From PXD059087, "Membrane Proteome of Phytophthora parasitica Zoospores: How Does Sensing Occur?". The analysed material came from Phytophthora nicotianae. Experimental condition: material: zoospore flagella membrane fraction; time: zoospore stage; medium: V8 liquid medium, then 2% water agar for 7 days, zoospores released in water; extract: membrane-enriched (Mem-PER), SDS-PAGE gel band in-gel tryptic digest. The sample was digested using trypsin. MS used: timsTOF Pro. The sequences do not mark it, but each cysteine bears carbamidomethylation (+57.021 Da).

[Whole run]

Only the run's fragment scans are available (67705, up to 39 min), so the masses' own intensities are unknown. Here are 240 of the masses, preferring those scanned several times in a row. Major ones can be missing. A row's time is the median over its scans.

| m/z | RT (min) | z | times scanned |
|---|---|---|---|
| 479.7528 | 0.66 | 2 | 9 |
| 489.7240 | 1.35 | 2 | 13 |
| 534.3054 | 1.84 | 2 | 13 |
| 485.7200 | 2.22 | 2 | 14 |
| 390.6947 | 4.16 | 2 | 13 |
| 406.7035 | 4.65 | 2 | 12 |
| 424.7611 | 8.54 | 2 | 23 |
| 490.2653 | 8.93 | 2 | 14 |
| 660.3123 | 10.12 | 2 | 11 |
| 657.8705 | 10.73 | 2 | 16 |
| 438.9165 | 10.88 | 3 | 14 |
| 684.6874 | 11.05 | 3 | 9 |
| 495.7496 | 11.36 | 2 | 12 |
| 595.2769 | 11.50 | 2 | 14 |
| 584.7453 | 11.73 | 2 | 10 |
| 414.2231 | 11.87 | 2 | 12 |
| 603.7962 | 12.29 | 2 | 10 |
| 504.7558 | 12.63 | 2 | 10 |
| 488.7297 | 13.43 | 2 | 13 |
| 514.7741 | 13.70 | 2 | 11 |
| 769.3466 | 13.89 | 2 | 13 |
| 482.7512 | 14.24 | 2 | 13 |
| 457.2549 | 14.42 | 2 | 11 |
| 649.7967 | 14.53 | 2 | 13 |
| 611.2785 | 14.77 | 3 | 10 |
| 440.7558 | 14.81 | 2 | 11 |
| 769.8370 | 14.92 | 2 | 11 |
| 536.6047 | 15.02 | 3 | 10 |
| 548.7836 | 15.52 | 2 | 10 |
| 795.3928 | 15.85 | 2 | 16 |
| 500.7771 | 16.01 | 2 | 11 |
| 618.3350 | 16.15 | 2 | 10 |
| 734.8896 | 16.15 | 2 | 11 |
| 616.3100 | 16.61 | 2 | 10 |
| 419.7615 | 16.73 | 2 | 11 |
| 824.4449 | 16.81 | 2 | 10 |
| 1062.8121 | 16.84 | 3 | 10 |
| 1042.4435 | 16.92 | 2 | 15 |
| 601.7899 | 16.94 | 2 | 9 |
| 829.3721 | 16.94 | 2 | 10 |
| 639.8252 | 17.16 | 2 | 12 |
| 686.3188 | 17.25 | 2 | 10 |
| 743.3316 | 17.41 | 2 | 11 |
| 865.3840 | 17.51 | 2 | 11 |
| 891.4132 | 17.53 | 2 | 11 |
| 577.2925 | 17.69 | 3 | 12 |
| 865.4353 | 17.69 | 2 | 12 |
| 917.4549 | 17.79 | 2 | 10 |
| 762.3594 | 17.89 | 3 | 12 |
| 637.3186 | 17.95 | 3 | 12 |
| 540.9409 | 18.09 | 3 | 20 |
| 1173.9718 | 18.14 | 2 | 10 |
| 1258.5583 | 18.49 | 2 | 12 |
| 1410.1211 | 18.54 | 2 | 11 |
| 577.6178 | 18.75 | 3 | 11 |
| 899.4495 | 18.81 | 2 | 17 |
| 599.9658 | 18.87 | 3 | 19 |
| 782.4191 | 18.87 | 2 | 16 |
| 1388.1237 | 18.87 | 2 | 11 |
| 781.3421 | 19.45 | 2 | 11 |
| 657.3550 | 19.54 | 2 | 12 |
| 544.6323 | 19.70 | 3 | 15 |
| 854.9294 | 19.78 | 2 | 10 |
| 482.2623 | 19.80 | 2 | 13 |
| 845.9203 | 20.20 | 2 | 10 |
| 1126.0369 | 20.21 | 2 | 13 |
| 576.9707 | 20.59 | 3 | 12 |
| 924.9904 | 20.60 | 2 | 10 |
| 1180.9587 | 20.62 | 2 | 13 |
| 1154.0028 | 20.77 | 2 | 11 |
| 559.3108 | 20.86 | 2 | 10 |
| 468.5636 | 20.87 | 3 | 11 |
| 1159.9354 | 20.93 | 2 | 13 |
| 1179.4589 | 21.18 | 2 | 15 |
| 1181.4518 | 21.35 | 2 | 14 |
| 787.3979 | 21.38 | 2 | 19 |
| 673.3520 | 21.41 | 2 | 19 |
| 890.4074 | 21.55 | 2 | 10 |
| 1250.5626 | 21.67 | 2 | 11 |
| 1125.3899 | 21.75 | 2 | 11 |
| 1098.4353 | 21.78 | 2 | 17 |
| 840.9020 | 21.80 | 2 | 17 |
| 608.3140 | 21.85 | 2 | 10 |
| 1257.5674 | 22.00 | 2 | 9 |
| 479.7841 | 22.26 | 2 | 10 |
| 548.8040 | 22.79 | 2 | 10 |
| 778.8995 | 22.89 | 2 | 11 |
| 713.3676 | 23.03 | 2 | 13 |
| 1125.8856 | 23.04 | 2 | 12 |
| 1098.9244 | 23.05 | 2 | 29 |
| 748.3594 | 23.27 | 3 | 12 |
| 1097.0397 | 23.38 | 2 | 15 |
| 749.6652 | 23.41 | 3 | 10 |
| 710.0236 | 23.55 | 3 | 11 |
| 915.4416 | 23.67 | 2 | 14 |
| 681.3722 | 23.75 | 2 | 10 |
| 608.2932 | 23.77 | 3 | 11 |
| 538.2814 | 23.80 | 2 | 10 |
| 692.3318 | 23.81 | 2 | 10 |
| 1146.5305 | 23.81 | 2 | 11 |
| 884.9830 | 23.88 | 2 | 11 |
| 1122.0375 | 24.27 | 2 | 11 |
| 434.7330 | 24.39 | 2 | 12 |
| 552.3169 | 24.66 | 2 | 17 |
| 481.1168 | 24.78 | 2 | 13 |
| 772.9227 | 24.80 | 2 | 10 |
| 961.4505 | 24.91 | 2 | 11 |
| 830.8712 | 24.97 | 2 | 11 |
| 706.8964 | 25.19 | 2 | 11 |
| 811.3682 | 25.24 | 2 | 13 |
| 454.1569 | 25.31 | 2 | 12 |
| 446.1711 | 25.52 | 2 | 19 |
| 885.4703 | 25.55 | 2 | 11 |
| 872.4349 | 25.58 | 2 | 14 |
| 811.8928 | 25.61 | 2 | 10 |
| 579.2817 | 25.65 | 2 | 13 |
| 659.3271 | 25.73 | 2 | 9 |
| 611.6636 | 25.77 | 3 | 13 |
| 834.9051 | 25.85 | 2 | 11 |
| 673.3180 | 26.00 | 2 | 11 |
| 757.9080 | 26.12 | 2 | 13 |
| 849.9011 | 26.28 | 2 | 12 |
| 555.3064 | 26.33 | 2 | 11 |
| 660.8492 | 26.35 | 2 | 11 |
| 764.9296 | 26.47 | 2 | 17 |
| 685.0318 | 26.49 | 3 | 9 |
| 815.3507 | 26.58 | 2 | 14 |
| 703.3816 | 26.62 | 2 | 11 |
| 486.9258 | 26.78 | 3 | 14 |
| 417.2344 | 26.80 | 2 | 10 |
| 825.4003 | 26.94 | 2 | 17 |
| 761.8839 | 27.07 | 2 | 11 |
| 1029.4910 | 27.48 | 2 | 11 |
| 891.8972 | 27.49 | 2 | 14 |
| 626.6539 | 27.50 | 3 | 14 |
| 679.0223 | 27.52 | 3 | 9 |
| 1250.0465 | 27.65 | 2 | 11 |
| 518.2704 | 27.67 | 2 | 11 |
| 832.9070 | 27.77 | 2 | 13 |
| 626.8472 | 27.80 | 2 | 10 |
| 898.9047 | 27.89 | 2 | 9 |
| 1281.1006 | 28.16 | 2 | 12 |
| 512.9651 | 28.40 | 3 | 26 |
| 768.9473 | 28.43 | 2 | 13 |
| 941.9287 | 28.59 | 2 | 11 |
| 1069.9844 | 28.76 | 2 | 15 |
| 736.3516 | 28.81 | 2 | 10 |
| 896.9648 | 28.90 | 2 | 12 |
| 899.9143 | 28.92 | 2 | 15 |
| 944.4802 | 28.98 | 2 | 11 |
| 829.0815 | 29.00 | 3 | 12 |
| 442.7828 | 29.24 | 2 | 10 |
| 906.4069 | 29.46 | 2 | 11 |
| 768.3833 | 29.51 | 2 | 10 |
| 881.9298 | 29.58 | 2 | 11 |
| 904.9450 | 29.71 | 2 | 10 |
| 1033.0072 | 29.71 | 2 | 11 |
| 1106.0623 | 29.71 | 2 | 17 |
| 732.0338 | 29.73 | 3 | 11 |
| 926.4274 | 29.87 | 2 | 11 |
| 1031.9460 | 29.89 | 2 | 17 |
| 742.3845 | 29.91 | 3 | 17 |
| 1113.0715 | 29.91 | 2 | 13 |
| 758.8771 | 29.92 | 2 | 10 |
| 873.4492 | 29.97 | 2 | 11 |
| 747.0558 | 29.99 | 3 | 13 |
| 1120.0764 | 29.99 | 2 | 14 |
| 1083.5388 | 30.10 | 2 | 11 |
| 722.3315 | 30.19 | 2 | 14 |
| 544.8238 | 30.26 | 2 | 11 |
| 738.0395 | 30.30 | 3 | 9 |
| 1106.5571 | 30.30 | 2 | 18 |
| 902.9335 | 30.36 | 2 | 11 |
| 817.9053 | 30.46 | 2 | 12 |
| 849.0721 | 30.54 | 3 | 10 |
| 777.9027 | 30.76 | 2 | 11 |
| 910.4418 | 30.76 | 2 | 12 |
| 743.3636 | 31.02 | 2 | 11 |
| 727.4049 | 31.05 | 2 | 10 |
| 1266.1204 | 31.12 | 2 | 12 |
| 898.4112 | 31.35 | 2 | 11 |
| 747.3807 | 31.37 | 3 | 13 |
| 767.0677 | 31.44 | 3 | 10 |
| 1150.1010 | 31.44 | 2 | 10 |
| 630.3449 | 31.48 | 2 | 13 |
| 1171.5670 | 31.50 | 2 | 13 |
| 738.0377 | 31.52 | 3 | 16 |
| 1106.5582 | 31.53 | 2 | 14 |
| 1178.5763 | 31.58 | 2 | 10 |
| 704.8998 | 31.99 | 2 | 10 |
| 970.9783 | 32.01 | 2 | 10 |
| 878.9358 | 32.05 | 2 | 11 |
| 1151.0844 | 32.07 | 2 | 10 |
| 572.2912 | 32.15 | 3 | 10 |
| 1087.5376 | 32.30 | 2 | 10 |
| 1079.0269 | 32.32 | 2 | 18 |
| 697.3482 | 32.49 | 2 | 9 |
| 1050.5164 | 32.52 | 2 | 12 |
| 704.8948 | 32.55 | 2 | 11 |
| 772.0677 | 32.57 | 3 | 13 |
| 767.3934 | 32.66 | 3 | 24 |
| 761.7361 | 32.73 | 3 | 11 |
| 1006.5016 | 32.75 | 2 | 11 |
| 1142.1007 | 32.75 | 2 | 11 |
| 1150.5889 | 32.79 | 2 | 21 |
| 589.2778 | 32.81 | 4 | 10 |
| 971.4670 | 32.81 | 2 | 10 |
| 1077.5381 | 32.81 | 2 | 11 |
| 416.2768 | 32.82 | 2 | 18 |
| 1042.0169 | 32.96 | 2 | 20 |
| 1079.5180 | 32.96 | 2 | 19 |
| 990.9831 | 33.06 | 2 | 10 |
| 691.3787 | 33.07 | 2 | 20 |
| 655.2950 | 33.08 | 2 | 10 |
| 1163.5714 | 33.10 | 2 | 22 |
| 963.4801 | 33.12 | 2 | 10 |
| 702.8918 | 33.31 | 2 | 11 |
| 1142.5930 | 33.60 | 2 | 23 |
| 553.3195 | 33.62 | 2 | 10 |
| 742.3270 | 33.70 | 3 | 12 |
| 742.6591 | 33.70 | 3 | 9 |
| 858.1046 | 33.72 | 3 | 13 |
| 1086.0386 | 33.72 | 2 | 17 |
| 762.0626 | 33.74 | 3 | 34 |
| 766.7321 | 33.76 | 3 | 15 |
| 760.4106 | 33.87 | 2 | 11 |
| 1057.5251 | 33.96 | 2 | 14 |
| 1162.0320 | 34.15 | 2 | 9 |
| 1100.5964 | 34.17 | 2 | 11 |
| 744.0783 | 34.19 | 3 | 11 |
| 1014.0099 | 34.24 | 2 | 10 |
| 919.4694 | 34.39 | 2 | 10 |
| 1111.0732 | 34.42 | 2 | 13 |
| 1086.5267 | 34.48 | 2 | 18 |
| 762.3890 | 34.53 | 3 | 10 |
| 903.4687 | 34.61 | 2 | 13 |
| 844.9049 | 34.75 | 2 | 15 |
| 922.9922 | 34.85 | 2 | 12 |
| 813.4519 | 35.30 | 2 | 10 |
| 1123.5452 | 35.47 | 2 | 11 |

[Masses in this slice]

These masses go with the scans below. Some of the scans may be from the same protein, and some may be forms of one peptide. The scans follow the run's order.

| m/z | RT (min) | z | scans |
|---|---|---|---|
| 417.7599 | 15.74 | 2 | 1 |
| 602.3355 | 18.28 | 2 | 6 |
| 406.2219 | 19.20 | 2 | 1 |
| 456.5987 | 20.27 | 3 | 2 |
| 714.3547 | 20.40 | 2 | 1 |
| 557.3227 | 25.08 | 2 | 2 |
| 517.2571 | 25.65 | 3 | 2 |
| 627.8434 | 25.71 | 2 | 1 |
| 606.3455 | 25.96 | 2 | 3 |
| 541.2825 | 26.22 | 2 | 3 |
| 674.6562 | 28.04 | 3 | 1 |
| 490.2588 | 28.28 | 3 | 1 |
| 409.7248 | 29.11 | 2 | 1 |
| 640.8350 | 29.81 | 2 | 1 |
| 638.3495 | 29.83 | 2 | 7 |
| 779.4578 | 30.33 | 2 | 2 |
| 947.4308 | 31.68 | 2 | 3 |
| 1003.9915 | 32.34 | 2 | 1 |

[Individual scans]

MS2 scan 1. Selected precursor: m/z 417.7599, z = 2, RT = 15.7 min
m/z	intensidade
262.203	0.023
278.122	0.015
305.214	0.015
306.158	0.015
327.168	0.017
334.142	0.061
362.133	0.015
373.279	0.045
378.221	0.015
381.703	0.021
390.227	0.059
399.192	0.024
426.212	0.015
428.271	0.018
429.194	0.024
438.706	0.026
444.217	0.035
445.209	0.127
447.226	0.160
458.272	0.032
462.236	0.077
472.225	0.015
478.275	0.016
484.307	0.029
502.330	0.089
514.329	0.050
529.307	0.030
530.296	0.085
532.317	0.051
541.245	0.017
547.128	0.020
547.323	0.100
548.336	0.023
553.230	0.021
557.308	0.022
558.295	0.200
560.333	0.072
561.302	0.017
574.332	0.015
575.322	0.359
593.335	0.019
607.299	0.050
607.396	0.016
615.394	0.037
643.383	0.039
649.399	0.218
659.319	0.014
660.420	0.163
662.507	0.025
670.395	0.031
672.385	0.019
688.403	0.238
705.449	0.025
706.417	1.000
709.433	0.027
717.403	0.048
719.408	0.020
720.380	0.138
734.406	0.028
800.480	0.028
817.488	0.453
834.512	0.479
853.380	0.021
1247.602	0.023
Possible sequences:
  KGFELLK | secure
Fragment ions:
334.14  internal GFE
373.28  y3
444.22  b4-H2O
445.21  b4-NH3
447.23  internal GFEL
462.24  b4
484.31  y4-H2O
502.33  y4
547.32  a5
557.31  b5-H2O
558.30  b5-NH3
575.32  b5
649.40  y5
670.40  b6-H2O
688.40  b6
706.42  y6
834.51  p

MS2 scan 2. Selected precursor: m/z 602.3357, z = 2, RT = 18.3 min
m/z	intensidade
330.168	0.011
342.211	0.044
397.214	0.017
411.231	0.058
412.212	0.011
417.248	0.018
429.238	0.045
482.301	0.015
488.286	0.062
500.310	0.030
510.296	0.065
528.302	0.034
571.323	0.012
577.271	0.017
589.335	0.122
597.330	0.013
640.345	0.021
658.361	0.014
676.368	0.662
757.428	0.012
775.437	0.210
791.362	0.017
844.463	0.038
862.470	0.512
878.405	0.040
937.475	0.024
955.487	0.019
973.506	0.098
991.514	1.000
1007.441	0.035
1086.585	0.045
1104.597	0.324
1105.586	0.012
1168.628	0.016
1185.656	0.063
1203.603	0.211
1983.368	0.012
Possible sequences:
  VIESVSTAEIR | secure
Fragment ions:
330.17  internal IES
411.23  b4-H2O
417.25  y3
429.24  b4
488.29  y4
500.31  a5
510.30  b5-H2O
528.30  b5
571.32  y5-H2O
589.34  y5
597.33  b6-H2O
658.36  y6-H2O
676.37  y6
757.43  y7-H2O
775.44  y7
844.46  y8-H2O
862.47  y8
973.51  y9-H2O
991.51  y9
1086.59  y10-H2O
1104.60  y10

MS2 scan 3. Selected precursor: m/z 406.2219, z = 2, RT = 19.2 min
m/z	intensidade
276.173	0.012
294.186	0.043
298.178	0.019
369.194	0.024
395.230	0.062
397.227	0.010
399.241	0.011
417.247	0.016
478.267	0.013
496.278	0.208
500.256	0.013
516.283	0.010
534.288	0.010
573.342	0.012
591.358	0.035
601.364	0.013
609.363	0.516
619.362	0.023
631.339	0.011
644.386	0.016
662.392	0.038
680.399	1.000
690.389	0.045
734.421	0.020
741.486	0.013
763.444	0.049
Possible sequences:
  MALTTFK | secure
Fragment ions:
276.17  y2-H2O
395.23  y3
478.27  y4-H2O
496.28  y4
500.26  b5-H2O
591.36  y5-H2O
609.36  y5
662.39  y6-H2O
680.40  y6

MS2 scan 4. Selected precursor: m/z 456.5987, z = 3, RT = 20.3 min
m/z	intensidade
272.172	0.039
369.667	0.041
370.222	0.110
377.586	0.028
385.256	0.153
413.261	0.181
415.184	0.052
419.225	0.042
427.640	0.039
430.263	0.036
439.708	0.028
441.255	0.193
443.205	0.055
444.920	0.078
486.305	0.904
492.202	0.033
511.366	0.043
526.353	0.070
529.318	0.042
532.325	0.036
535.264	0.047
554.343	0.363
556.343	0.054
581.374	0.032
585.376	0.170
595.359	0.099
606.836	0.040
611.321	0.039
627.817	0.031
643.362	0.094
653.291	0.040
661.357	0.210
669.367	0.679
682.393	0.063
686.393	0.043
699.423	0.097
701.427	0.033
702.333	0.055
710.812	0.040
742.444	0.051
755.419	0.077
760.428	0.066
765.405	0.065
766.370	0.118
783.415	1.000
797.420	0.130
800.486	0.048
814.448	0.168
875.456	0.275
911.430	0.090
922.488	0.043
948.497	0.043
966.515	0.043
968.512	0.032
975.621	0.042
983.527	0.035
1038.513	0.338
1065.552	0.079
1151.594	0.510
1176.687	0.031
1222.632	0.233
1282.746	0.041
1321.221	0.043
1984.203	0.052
Possible sequences:
  RVNALDNVTIPR | secure
Fragment ions:
272.17  y2
370.22  b3
385.26  y3
413.26  a4
441.26  b4
486.31  y4
554.34  b5
585.38  y5
669.37  b6
682.39  y6-NH3
699.42  y6
755.42  a7
765.41  b7-H2O
783.42  b7
797.42  y7-NH3
814.45  y7
966.52  b9-NH3
983.53  b9
Another precursor seems to contribute: FALYDVEEQKK [z=3] - y5 661.36, y6 760.43, y7 875.46, y8 1038.51, y9 1151.59, y10 1222.63

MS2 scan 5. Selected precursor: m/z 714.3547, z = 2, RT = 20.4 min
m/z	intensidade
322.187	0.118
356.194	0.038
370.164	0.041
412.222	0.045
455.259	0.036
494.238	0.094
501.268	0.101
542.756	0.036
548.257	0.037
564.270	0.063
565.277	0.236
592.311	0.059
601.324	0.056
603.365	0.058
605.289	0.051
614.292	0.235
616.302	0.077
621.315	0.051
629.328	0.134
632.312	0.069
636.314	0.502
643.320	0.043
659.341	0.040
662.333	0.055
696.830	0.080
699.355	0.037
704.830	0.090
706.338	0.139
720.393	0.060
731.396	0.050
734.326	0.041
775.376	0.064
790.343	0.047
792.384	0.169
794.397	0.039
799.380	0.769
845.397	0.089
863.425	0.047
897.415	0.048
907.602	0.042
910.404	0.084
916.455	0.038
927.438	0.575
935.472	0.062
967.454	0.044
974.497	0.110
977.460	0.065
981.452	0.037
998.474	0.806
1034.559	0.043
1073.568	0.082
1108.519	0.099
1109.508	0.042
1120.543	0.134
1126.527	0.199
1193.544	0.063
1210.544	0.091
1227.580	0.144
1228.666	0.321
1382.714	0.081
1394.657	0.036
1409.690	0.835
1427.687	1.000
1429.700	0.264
Possible sequences:
  SLTQAQYAAGDFR | secure
Fragment ions:
322.19  y2
412.22  b4-H2O
494.24  y4
501.27  b5
548.26  y5-NH3
565.28  y5
605.29  y11-H2O^2
614.29  y11^2
629.33  b6
636.31  y6
662.33  y12-NH3^2
775.38  b7-NH3
792.38  b7
799.38  y7
863.43  b8
910.40  y8-NH3
916.46  b9-H2O
927.44  y8
981.45  y9-NH3
998.47  y9
1108.52  y10-H2O
1109.51  y10-NH3
1126.53  y10
1210.54  y11-NH3
1227.58  y11

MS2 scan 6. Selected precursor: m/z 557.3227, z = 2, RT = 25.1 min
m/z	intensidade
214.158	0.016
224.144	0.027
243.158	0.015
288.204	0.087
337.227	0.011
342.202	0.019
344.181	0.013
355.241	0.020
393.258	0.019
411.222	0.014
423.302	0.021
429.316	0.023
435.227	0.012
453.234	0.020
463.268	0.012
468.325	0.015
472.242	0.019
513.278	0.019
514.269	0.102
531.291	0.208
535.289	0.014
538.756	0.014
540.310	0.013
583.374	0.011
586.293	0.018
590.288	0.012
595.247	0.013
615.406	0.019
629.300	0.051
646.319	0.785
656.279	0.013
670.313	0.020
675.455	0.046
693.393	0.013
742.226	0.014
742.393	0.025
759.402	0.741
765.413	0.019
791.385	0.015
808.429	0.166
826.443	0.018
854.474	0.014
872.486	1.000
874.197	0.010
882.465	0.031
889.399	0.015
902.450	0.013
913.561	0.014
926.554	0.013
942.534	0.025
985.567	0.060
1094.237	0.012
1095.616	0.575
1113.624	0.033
Possible sequences:
  QILIDQDLR | secure
Fragment ions:
214.16  a2
288.20  y2
337.23  b3-H2O
342.20  internal LID
355.24  b3
468.33  b4
513.28  y4-H2O
514.27  y4-NH3
531.29  y4
629.30  y5-NH3
646.32  y5
693.39  b6-H2O
759.40  y6
808.43  b7-H2O
826.44  b7
854.47  y7-H2O
872.49  y7
985.57  y8
1113.62  p

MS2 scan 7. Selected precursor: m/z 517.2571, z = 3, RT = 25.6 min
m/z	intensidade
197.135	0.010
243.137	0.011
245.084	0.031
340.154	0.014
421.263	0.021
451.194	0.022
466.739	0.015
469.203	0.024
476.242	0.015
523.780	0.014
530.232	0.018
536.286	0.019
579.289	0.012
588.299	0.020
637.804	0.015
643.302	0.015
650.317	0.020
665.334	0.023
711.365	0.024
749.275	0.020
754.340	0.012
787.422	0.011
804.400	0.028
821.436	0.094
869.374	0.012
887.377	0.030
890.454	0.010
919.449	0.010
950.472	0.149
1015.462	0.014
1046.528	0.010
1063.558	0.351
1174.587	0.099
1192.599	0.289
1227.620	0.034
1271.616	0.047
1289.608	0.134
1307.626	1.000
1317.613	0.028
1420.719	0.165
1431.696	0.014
Possible sequences:
  ELDELEREDFVR | secure
Fragment ions:
243.14  b2
340.15  b3-H2O
421.26  y3
466.74  y7-H2O^2
469.20  b4-H2O
523.78  y8-NH3^2
536.29  y4
588.30  y9-NH3^2
665.33  y5
804.40  y6-NH3
821.44  y6
950.47  y7
1046.53  y8-NH3
1063.56  y8
1174.59  y9-H2O
1192.60  y9
1289.61  y10-H2O
1307.63  y10
1420.72  y11

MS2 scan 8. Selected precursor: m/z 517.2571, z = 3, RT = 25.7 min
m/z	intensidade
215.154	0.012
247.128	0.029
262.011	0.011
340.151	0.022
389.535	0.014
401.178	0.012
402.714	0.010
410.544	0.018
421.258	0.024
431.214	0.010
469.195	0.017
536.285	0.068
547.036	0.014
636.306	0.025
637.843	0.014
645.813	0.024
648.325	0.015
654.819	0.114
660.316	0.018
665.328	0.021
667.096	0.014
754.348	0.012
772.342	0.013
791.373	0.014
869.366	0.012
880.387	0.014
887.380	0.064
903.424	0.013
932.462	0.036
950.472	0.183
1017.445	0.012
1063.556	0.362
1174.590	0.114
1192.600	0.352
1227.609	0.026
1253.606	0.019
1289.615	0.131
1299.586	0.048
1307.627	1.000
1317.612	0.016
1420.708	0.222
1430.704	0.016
Same precursor as scan 7 and at about the same time. Recurring here: that scan's y3, y4, y5, y7, y8, y9, y10 and y11.
Possible sequences:
  ELDELEREDFVR | secure
Fragment ions:
340.15  b3-H2O
401.18  internal RED
421.26  y3
469.20  b4-H2O
536.29  y4
665.33  y5
932.46  y7-H2O
950.47  y7
1063.56  y8
1174.59  y9-H2O
1192.60  y9
1289.62  y10-H2O
1307.63  y10
1420.71  y11

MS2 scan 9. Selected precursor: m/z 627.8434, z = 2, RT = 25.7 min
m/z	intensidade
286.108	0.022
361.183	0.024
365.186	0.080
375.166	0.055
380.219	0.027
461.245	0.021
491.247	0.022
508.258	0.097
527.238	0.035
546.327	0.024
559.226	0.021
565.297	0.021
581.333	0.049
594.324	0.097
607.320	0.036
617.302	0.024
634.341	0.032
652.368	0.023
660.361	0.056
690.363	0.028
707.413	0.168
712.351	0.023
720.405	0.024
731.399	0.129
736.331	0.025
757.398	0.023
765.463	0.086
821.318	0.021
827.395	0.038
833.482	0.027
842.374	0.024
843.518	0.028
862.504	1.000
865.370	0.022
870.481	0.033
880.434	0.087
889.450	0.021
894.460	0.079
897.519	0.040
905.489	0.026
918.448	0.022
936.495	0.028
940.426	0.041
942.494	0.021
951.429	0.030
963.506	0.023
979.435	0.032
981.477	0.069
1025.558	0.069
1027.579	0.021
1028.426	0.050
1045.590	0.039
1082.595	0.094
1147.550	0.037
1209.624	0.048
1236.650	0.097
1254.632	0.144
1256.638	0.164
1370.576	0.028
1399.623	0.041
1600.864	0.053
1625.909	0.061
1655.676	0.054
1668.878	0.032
Possible sequences:
  ATGYPLAYVATK | secure
Fragment ions:
375.17  b4-H2O
581.33  y5
652.37  y6
765.46  y7
862.50  y8
936.50  b9
1025.56  y9
1082.60  y10

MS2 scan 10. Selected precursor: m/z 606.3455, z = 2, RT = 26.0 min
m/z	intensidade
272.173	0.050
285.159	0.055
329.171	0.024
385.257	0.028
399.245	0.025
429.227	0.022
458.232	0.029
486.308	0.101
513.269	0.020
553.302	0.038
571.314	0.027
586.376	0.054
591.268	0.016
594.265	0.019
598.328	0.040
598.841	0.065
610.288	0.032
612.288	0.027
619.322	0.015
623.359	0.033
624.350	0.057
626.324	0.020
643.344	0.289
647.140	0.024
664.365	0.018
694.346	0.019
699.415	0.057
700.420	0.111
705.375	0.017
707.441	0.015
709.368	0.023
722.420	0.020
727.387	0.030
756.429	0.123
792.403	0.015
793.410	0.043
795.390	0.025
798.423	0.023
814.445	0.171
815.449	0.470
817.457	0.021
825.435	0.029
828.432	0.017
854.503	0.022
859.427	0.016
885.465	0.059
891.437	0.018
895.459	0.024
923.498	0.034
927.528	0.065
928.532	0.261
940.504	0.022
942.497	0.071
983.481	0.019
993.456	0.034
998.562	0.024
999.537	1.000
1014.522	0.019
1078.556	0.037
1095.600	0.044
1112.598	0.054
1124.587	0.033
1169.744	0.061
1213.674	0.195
Against scan 4, this peptide measures about 156.10 Da lighter. The peaks in common include scan 4's y2, y3, y4, y6 and y7. Shifted by that mass: that scan's b4 to 285.16 (b3 here), b6 to 513.27 (b5 here).
Possible sequences:
  VNALDNVTIPR | secure
Fragment ions:
272.17  y2
285.16  b3
385.26  y3
486.31  y4
513.27  b5
610.29  b6-NH3
699.42  y6
814.45  y7
923.50  b9-NH3
927.53  y8
940.50  b9
998.56  y9
1095.60  y10-NH3
1112.60  y10

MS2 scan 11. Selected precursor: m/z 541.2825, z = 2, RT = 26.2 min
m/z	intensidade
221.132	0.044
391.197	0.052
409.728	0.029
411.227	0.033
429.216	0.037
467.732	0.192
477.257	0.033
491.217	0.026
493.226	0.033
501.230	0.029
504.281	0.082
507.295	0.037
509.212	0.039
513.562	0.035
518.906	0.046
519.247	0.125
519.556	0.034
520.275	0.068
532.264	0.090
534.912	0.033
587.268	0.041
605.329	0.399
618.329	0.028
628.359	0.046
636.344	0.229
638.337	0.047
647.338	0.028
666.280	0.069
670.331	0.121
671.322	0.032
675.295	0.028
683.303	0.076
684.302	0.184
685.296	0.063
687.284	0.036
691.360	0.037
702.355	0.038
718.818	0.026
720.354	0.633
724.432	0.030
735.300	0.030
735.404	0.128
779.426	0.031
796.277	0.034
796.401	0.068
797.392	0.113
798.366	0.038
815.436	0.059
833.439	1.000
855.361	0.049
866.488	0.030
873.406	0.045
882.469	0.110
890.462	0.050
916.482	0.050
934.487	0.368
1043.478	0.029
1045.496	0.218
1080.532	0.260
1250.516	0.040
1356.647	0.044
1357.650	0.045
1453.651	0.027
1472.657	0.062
Possible sequences:
  FTLDTLSER | secure
Fragment ions:
221.13  a2
391.20  y3
504.28  y4
605.33  y5
691.36  b6
702.36  y6-H2O
720.35  y6
815.44  y7-H2O
833.44  y7
916.48  y8-H2O
934.49  y8

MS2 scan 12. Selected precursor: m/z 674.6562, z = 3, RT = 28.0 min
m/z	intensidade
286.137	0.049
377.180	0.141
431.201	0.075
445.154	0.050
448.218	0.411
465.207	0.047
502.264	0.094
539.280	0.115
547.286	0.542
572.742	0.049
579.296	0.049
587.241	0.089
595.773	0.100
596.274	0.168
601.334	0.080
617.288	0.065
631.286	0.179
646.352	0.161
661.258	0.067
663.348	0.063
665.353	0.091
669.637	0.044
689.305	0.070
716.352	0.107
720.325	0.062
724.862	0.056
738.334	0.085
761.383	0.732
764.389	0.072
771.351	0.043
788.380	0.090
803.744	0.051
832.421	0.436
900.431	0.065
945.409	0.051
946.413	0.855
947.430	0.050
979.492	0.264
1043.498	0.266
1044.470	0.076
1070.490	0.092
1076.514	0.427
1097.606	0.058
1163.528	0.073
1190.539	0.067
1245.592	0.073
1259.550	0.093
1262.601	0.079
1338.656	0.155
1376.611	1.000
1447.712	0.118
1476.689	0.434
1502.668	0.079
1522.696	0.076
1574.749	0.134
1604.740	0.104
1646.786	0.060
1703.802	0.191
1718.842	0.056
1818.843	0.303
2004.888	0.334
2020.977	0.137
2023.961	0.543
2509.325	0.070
Possible sequences:
  KSSGAAVDDDPFADVVASDR | secure
Fragment ions:
286.14  b3-NH3
377.18  y3
448.22  y4
502.26  b6
547.29  y5
595.77  b12^2
601.33  b7
631.29  b13^2
646.35  y6
716.35  b8
738.33  b15^2
761.38  y7
832.42  y8
946.41  b10
947.43  y19^2
979.49  y9
1190.54  b12
1376.61  b14
1502.67  y14-H2O
1574.75  b16

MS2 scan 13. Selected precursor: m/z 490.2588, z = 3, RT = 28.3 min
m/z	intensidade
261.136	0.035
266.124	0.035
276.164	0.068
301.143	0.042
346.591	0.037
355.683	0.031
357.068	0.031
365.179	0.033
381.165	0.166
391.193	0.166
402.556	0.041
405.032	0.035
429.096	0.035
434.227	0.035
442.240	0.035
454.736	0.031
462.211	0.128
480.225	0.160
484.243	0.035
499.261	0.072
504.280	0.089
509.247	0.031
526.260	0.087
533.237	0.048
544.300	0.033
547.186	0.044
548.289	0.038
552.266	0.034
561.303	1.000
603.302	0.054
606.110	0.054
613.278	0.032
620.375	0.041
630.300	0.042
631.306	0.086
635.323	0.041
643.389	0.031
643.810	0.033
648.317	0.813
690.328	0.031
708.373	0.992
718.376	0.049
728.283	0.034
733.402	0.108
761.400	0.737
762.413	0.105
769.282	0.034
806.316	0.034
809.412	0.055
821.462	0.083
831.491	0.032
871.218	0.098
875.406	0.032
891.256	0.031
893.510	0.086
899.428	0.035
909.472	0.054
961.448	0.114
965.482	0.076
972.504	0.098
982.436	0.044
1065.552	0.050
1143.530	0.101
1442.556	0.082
Possible sequences:
  EHNVPALFGIDTR | secure
Fragment ions:
276.16  y2
391.19  y3
454.74  b8^2
462.21  b4-H2O
480.23  b4
504.28  y4
561.30  y5
630.30  b6-H2O
648.32  b6
708.37  y6
733.40  a7
761.40  b7
821.46  y7
965.48  b9
972.50  y9-NH3

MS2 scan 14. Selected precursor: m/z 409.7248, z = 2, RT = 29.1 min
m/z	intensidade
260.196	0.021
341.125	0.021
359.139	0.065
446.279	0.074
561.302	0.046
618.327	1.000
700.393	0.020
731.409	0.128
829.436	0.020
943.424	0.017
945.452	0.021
Possible sequences:
  SLGDWLK | secure
Fragment ions:
260.20  y2
446.28  y3
561.30  y4
618.33  y5
731.41  y6

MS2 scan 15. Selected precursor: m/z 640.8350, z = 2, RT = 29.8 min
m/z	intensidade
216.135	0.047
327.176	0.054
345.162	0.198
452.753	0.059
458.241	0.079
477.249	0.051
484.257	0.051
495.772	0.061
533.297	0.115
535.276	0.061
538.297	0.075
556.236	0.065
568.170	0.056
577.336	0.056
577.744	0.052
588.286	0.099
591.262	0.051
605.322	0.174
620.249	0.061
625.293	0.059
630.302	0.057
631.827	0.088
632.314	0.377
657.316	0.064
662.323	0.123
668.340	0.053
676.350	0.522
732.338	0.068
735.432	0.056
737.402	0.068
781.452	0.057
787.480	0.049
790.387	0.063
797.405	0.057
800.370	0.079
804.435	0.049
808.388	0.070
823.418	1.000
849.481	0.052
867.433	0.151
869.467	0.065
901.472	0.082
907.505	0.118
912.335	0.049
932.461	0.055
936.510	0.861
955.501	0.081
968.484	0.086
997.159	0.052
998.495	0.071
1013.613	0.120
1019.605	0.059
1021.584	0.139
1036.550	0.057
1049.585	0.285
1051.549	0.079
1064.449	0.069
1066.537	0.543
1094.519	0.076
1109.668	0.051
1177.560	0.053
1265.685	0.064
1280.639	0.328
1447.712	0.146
Possible sequences:
  CALLFAQAMQK | secure
Fragment ions:
345.16  b3
458.24  b4
477.25  y4
588.29  y5-NH3
605.32  b5
631.83  p-H2O^2
632.31  p-NH3^2
676.35  b6
823.42  y7
936.51  y8
1049.59  y9

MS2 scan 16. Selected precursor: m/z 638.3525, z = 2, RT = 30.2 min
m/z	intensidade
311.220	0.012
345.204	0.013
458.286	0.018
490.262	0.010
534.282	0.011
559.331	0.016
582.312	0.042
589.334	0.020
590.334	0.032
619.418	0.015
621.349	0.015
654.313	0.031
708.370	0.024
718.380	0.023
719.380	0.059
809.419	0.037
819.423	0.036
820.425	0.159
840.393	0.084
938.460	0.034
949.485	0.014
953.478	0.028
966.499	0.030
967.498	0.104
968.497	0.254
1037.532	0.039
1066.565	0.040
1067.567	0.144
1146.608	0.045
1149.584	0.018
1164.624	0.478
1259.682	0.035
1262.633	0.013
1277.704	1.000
Possible sequences:
  LPVFTEVEVSR | probable
Fragment ions:
490.26  y4
589.33  y5
718.38  y6
819.42  y7
949.49  y8-NH3
966.50  y8

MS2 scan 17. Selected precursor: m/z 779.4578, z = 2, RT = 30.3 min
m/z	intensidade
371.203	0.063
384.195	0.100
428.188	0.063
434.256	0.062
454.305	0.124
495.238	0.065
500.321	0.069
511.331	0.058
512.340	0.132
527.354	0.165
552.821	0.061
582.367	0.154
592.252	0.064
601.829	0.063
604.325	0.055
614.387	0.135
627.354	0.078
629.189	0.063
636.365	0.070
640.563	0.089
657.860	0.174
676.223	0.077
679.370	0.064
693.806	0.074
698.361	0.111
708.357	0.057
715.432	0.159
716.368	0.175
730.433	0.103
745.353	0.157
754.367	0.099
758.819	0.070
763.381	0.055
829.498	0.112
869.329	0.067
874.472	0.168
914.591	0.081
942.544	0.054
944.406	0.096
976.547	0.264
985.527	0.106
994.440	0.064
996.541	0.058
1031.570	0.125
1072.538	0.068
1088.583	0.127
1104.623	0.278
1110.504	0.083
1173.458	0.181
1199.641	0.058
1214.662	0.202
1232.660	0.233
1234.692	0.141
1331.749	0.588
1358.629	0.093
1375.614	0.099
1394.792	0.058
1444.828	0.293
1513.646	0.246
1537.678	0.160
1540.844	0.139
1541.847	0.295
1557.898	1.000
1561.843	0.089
Possible sequences:
  LIVQQFNTSPAVLK | secure
Fragment ions:
454.31  b4
527.35  y5
582.37  b5
614.39  y6
657.86  y12-NH3^2
715.43  y7
976.55  y9
1031.57  b9
1104.62  y10
1199.64  b11
1214.66  y11-H2O
1232.66  y11
1331.75  y12
1394.79  b13-NH3
1444.83  y13
1557.90  p

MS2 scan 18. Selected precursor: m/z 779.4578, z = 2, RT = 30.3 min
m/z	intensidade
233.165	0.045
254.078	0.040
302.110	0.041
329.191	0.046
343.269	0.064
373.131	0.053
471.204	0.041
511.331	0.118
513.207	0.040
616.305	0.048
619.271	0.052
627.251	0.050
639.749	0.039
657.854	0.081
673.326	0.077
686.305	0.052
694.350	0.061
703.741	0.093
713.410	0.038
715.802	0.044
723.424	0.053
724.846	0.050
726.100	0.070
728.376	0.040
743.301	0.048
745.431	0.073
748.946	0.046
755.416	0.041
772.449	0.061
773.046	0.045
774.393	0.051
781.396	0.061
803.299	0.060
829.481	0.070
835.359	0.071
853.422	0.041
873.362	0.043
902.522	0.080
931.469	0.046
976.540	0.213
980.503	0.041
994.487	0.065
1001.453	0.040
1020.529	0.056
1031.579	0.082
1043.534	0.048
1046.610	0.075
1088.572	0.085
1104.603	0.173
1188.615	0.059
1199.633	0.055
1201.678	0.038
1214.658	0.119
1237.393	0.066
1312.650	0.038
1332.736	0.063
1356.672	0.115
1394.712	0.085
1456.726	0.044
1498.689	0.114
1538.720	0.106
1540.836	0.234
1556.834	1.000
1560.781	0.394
Same precursor as scan 17 and at about the same time. The peaks in common include scan 17's b11, y9 and y10.
Possible sequences:
  LIVQQFNTSPAVLK | probable
Fragment ions:
657.85  y12-NH3^2
829.48  y8
976.54  y9
1104.60  y10
1199.63  b11
1214.66  y11-H2O

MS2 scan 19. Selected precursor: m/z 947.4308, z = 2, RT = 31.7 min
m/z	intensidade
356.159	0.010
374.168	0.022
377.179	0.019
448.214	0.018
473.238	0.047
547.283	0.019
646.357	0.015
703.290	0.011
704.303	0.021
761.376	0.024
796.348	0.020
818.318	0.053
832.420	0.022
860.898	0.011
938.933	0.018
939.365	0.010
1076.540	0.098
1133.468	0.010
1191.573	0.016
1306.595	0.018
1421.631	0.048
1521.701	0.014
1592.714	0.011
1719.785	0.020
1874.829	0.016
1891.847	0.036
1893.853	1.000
Against scan 12, the neutral mass is about 128.10 Da lighter. Shared peaks include that scan's y3, y4, y5, y6, y7 and y8. Moved by the same mass: that scan's b6 to 374.17 (b5 here), b7 to 473.24 (b6 here), b10 to 818.32 (b9 here).
Possible sequences:
  SSGAAVDDDPFADVVASDR | secure
Fragment ions:
356.16  b5-H2O
374.17  b5
377.18  y3
448.21  y4
473.24  b6
547.28  y5
646.36  y6
703.29  b8
761.38  y7
818.32  b9
832.42  y8
1076.54  y10
1133.47  b12
1191.57  y11
1306.60  y12
1421.63  y13
1719.79  y17
1893.85  p

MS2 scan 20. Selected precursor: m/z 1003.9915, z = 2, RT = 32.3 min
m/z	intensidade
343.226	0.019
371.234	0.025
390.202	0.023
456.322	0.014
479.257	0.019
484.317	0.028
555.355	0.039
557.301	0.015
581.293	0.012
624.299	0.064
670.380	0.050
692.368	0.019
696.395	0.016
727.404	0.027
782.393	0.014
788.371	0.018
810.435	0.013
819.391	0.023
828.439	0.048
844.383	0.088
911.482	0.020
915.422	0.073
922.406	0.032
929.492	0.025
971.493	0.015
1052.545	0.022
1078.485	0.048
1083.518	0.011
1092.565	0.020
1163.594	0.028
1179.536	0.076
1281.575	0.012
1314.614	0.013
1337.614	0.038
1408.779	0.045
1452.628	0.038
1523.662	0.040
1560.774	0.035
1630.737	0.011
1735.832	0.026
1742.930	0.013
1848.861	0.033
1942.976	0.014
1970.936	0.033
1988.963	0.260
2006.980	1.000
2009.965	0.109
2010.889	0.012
Possible sequences:
  GTLVLADGTTYAGYSFGADK | secure
Fragment ions:
371.23  b4
390.20  y4
456.32  a5
484.32  b5
555.36  b6
624.30  y6
670.38  b7
727.40  b8
810.44  b9-H2O
828.44  b9
844.38  y8
911.48  b10-H2O
915.42  y9
929.49  b10
1078.49  y10
1092.57  b11
1163.59  b12
1179.54  y11
1337.61  y13
1452.63  y14
1523.66  y15
1735.83  y17
2006.98  p

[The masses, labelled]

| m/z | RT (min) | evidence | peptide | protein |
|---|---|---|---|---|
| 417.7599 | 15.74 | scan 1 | KGFELLK | V-type ATPase, D subunit (W2GI62) |
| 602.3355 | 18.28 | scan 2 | VIESVSTAEIR | V-type ATPase, D subunit (W2GI62) |
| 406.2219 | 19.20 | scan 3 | MALTTFK | V-type ATPase, D subunit (W2GI62) |
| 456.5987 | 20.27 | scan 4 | RVNALDNVTIPR | V-type ATPase, D subunit (W2GI62) |
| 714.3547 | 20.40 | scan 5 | SLTQAQYAAGDFR | V-type ATPase, D subunit (W2GI62) |
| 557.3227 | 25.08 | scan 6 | QILIDQDLR | Uncharacterized protein (A0A0W8DI62) |
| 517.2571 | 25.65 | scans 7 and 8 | ELDELEREDFVR | V-type ATPase, D subunit (W2GI62) |
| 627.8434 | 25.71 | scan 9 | ATGYPLAYVATK | Uncharacterized protein (A0A0W8DI62) |
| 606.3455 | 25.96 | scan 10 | VNALDNVTIPR | V-type ATPase, D subunit (W2GI62) |
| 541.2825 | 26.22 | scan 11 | FTLDTLSER | Uncharacterized protein (A0A0W8DI62) |
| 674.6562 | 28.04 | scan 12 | KSSGAAVDDDPFADVVASDR | V-type ATPase, D subunit (W2GI62) |
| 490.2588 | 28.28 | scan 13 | EHNVPALFGIDTR | Uncharacterized protein (A0A0W8DI62) |
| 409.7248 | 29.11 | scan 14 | SLGDWLK | Uncharacterized protein (A0A0W8DI62) |
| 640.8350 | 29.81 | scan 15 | CALLFAQAMQK | Uncharacterized protein (A0A0W8DI62) |
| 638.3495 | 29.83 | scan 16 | LPVFTEVEVSR | V-type ATPase, D subunit (W2GI62) |
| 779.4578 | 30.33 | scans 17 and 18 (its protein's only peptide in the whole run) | LIVQQFNTSPAVLK | Peroxisomal ATPase PEX6 (A0A0W8CQR7) (rests on one peptide) |
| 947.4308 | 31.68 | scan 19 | SSGAAVDDDPFADVVASDR | V-type ATPase, D subunit (W2GI62) |
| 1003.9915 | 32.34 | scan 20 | GTLVLADGTTYAGYSFGADK | Uncharacterized protein (A0A0W8DI62) |

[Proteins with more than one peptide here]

- Scans 1, 2, 3, 4, 5, 7, 8, 10, 12, 16 and 19: 10 peptides of V-type ATPase, D subunit (L914_11799, W2GI62). These scans cover residues 11-17, 25-31, 65-77, 80-90, 103-113, 165-176, 187-198 and 225-244 of its 260 residues.
- Scans 6, 9, 11, 13, 14, 15 and 20: 7 peptides of Uncharacterized protein (AM588_10006240, A0A0W8DI62). These scans cover residues 104-123, 206-225, 679-687, 789-800, 952-960 and 1523-1533 of its 1567 residues.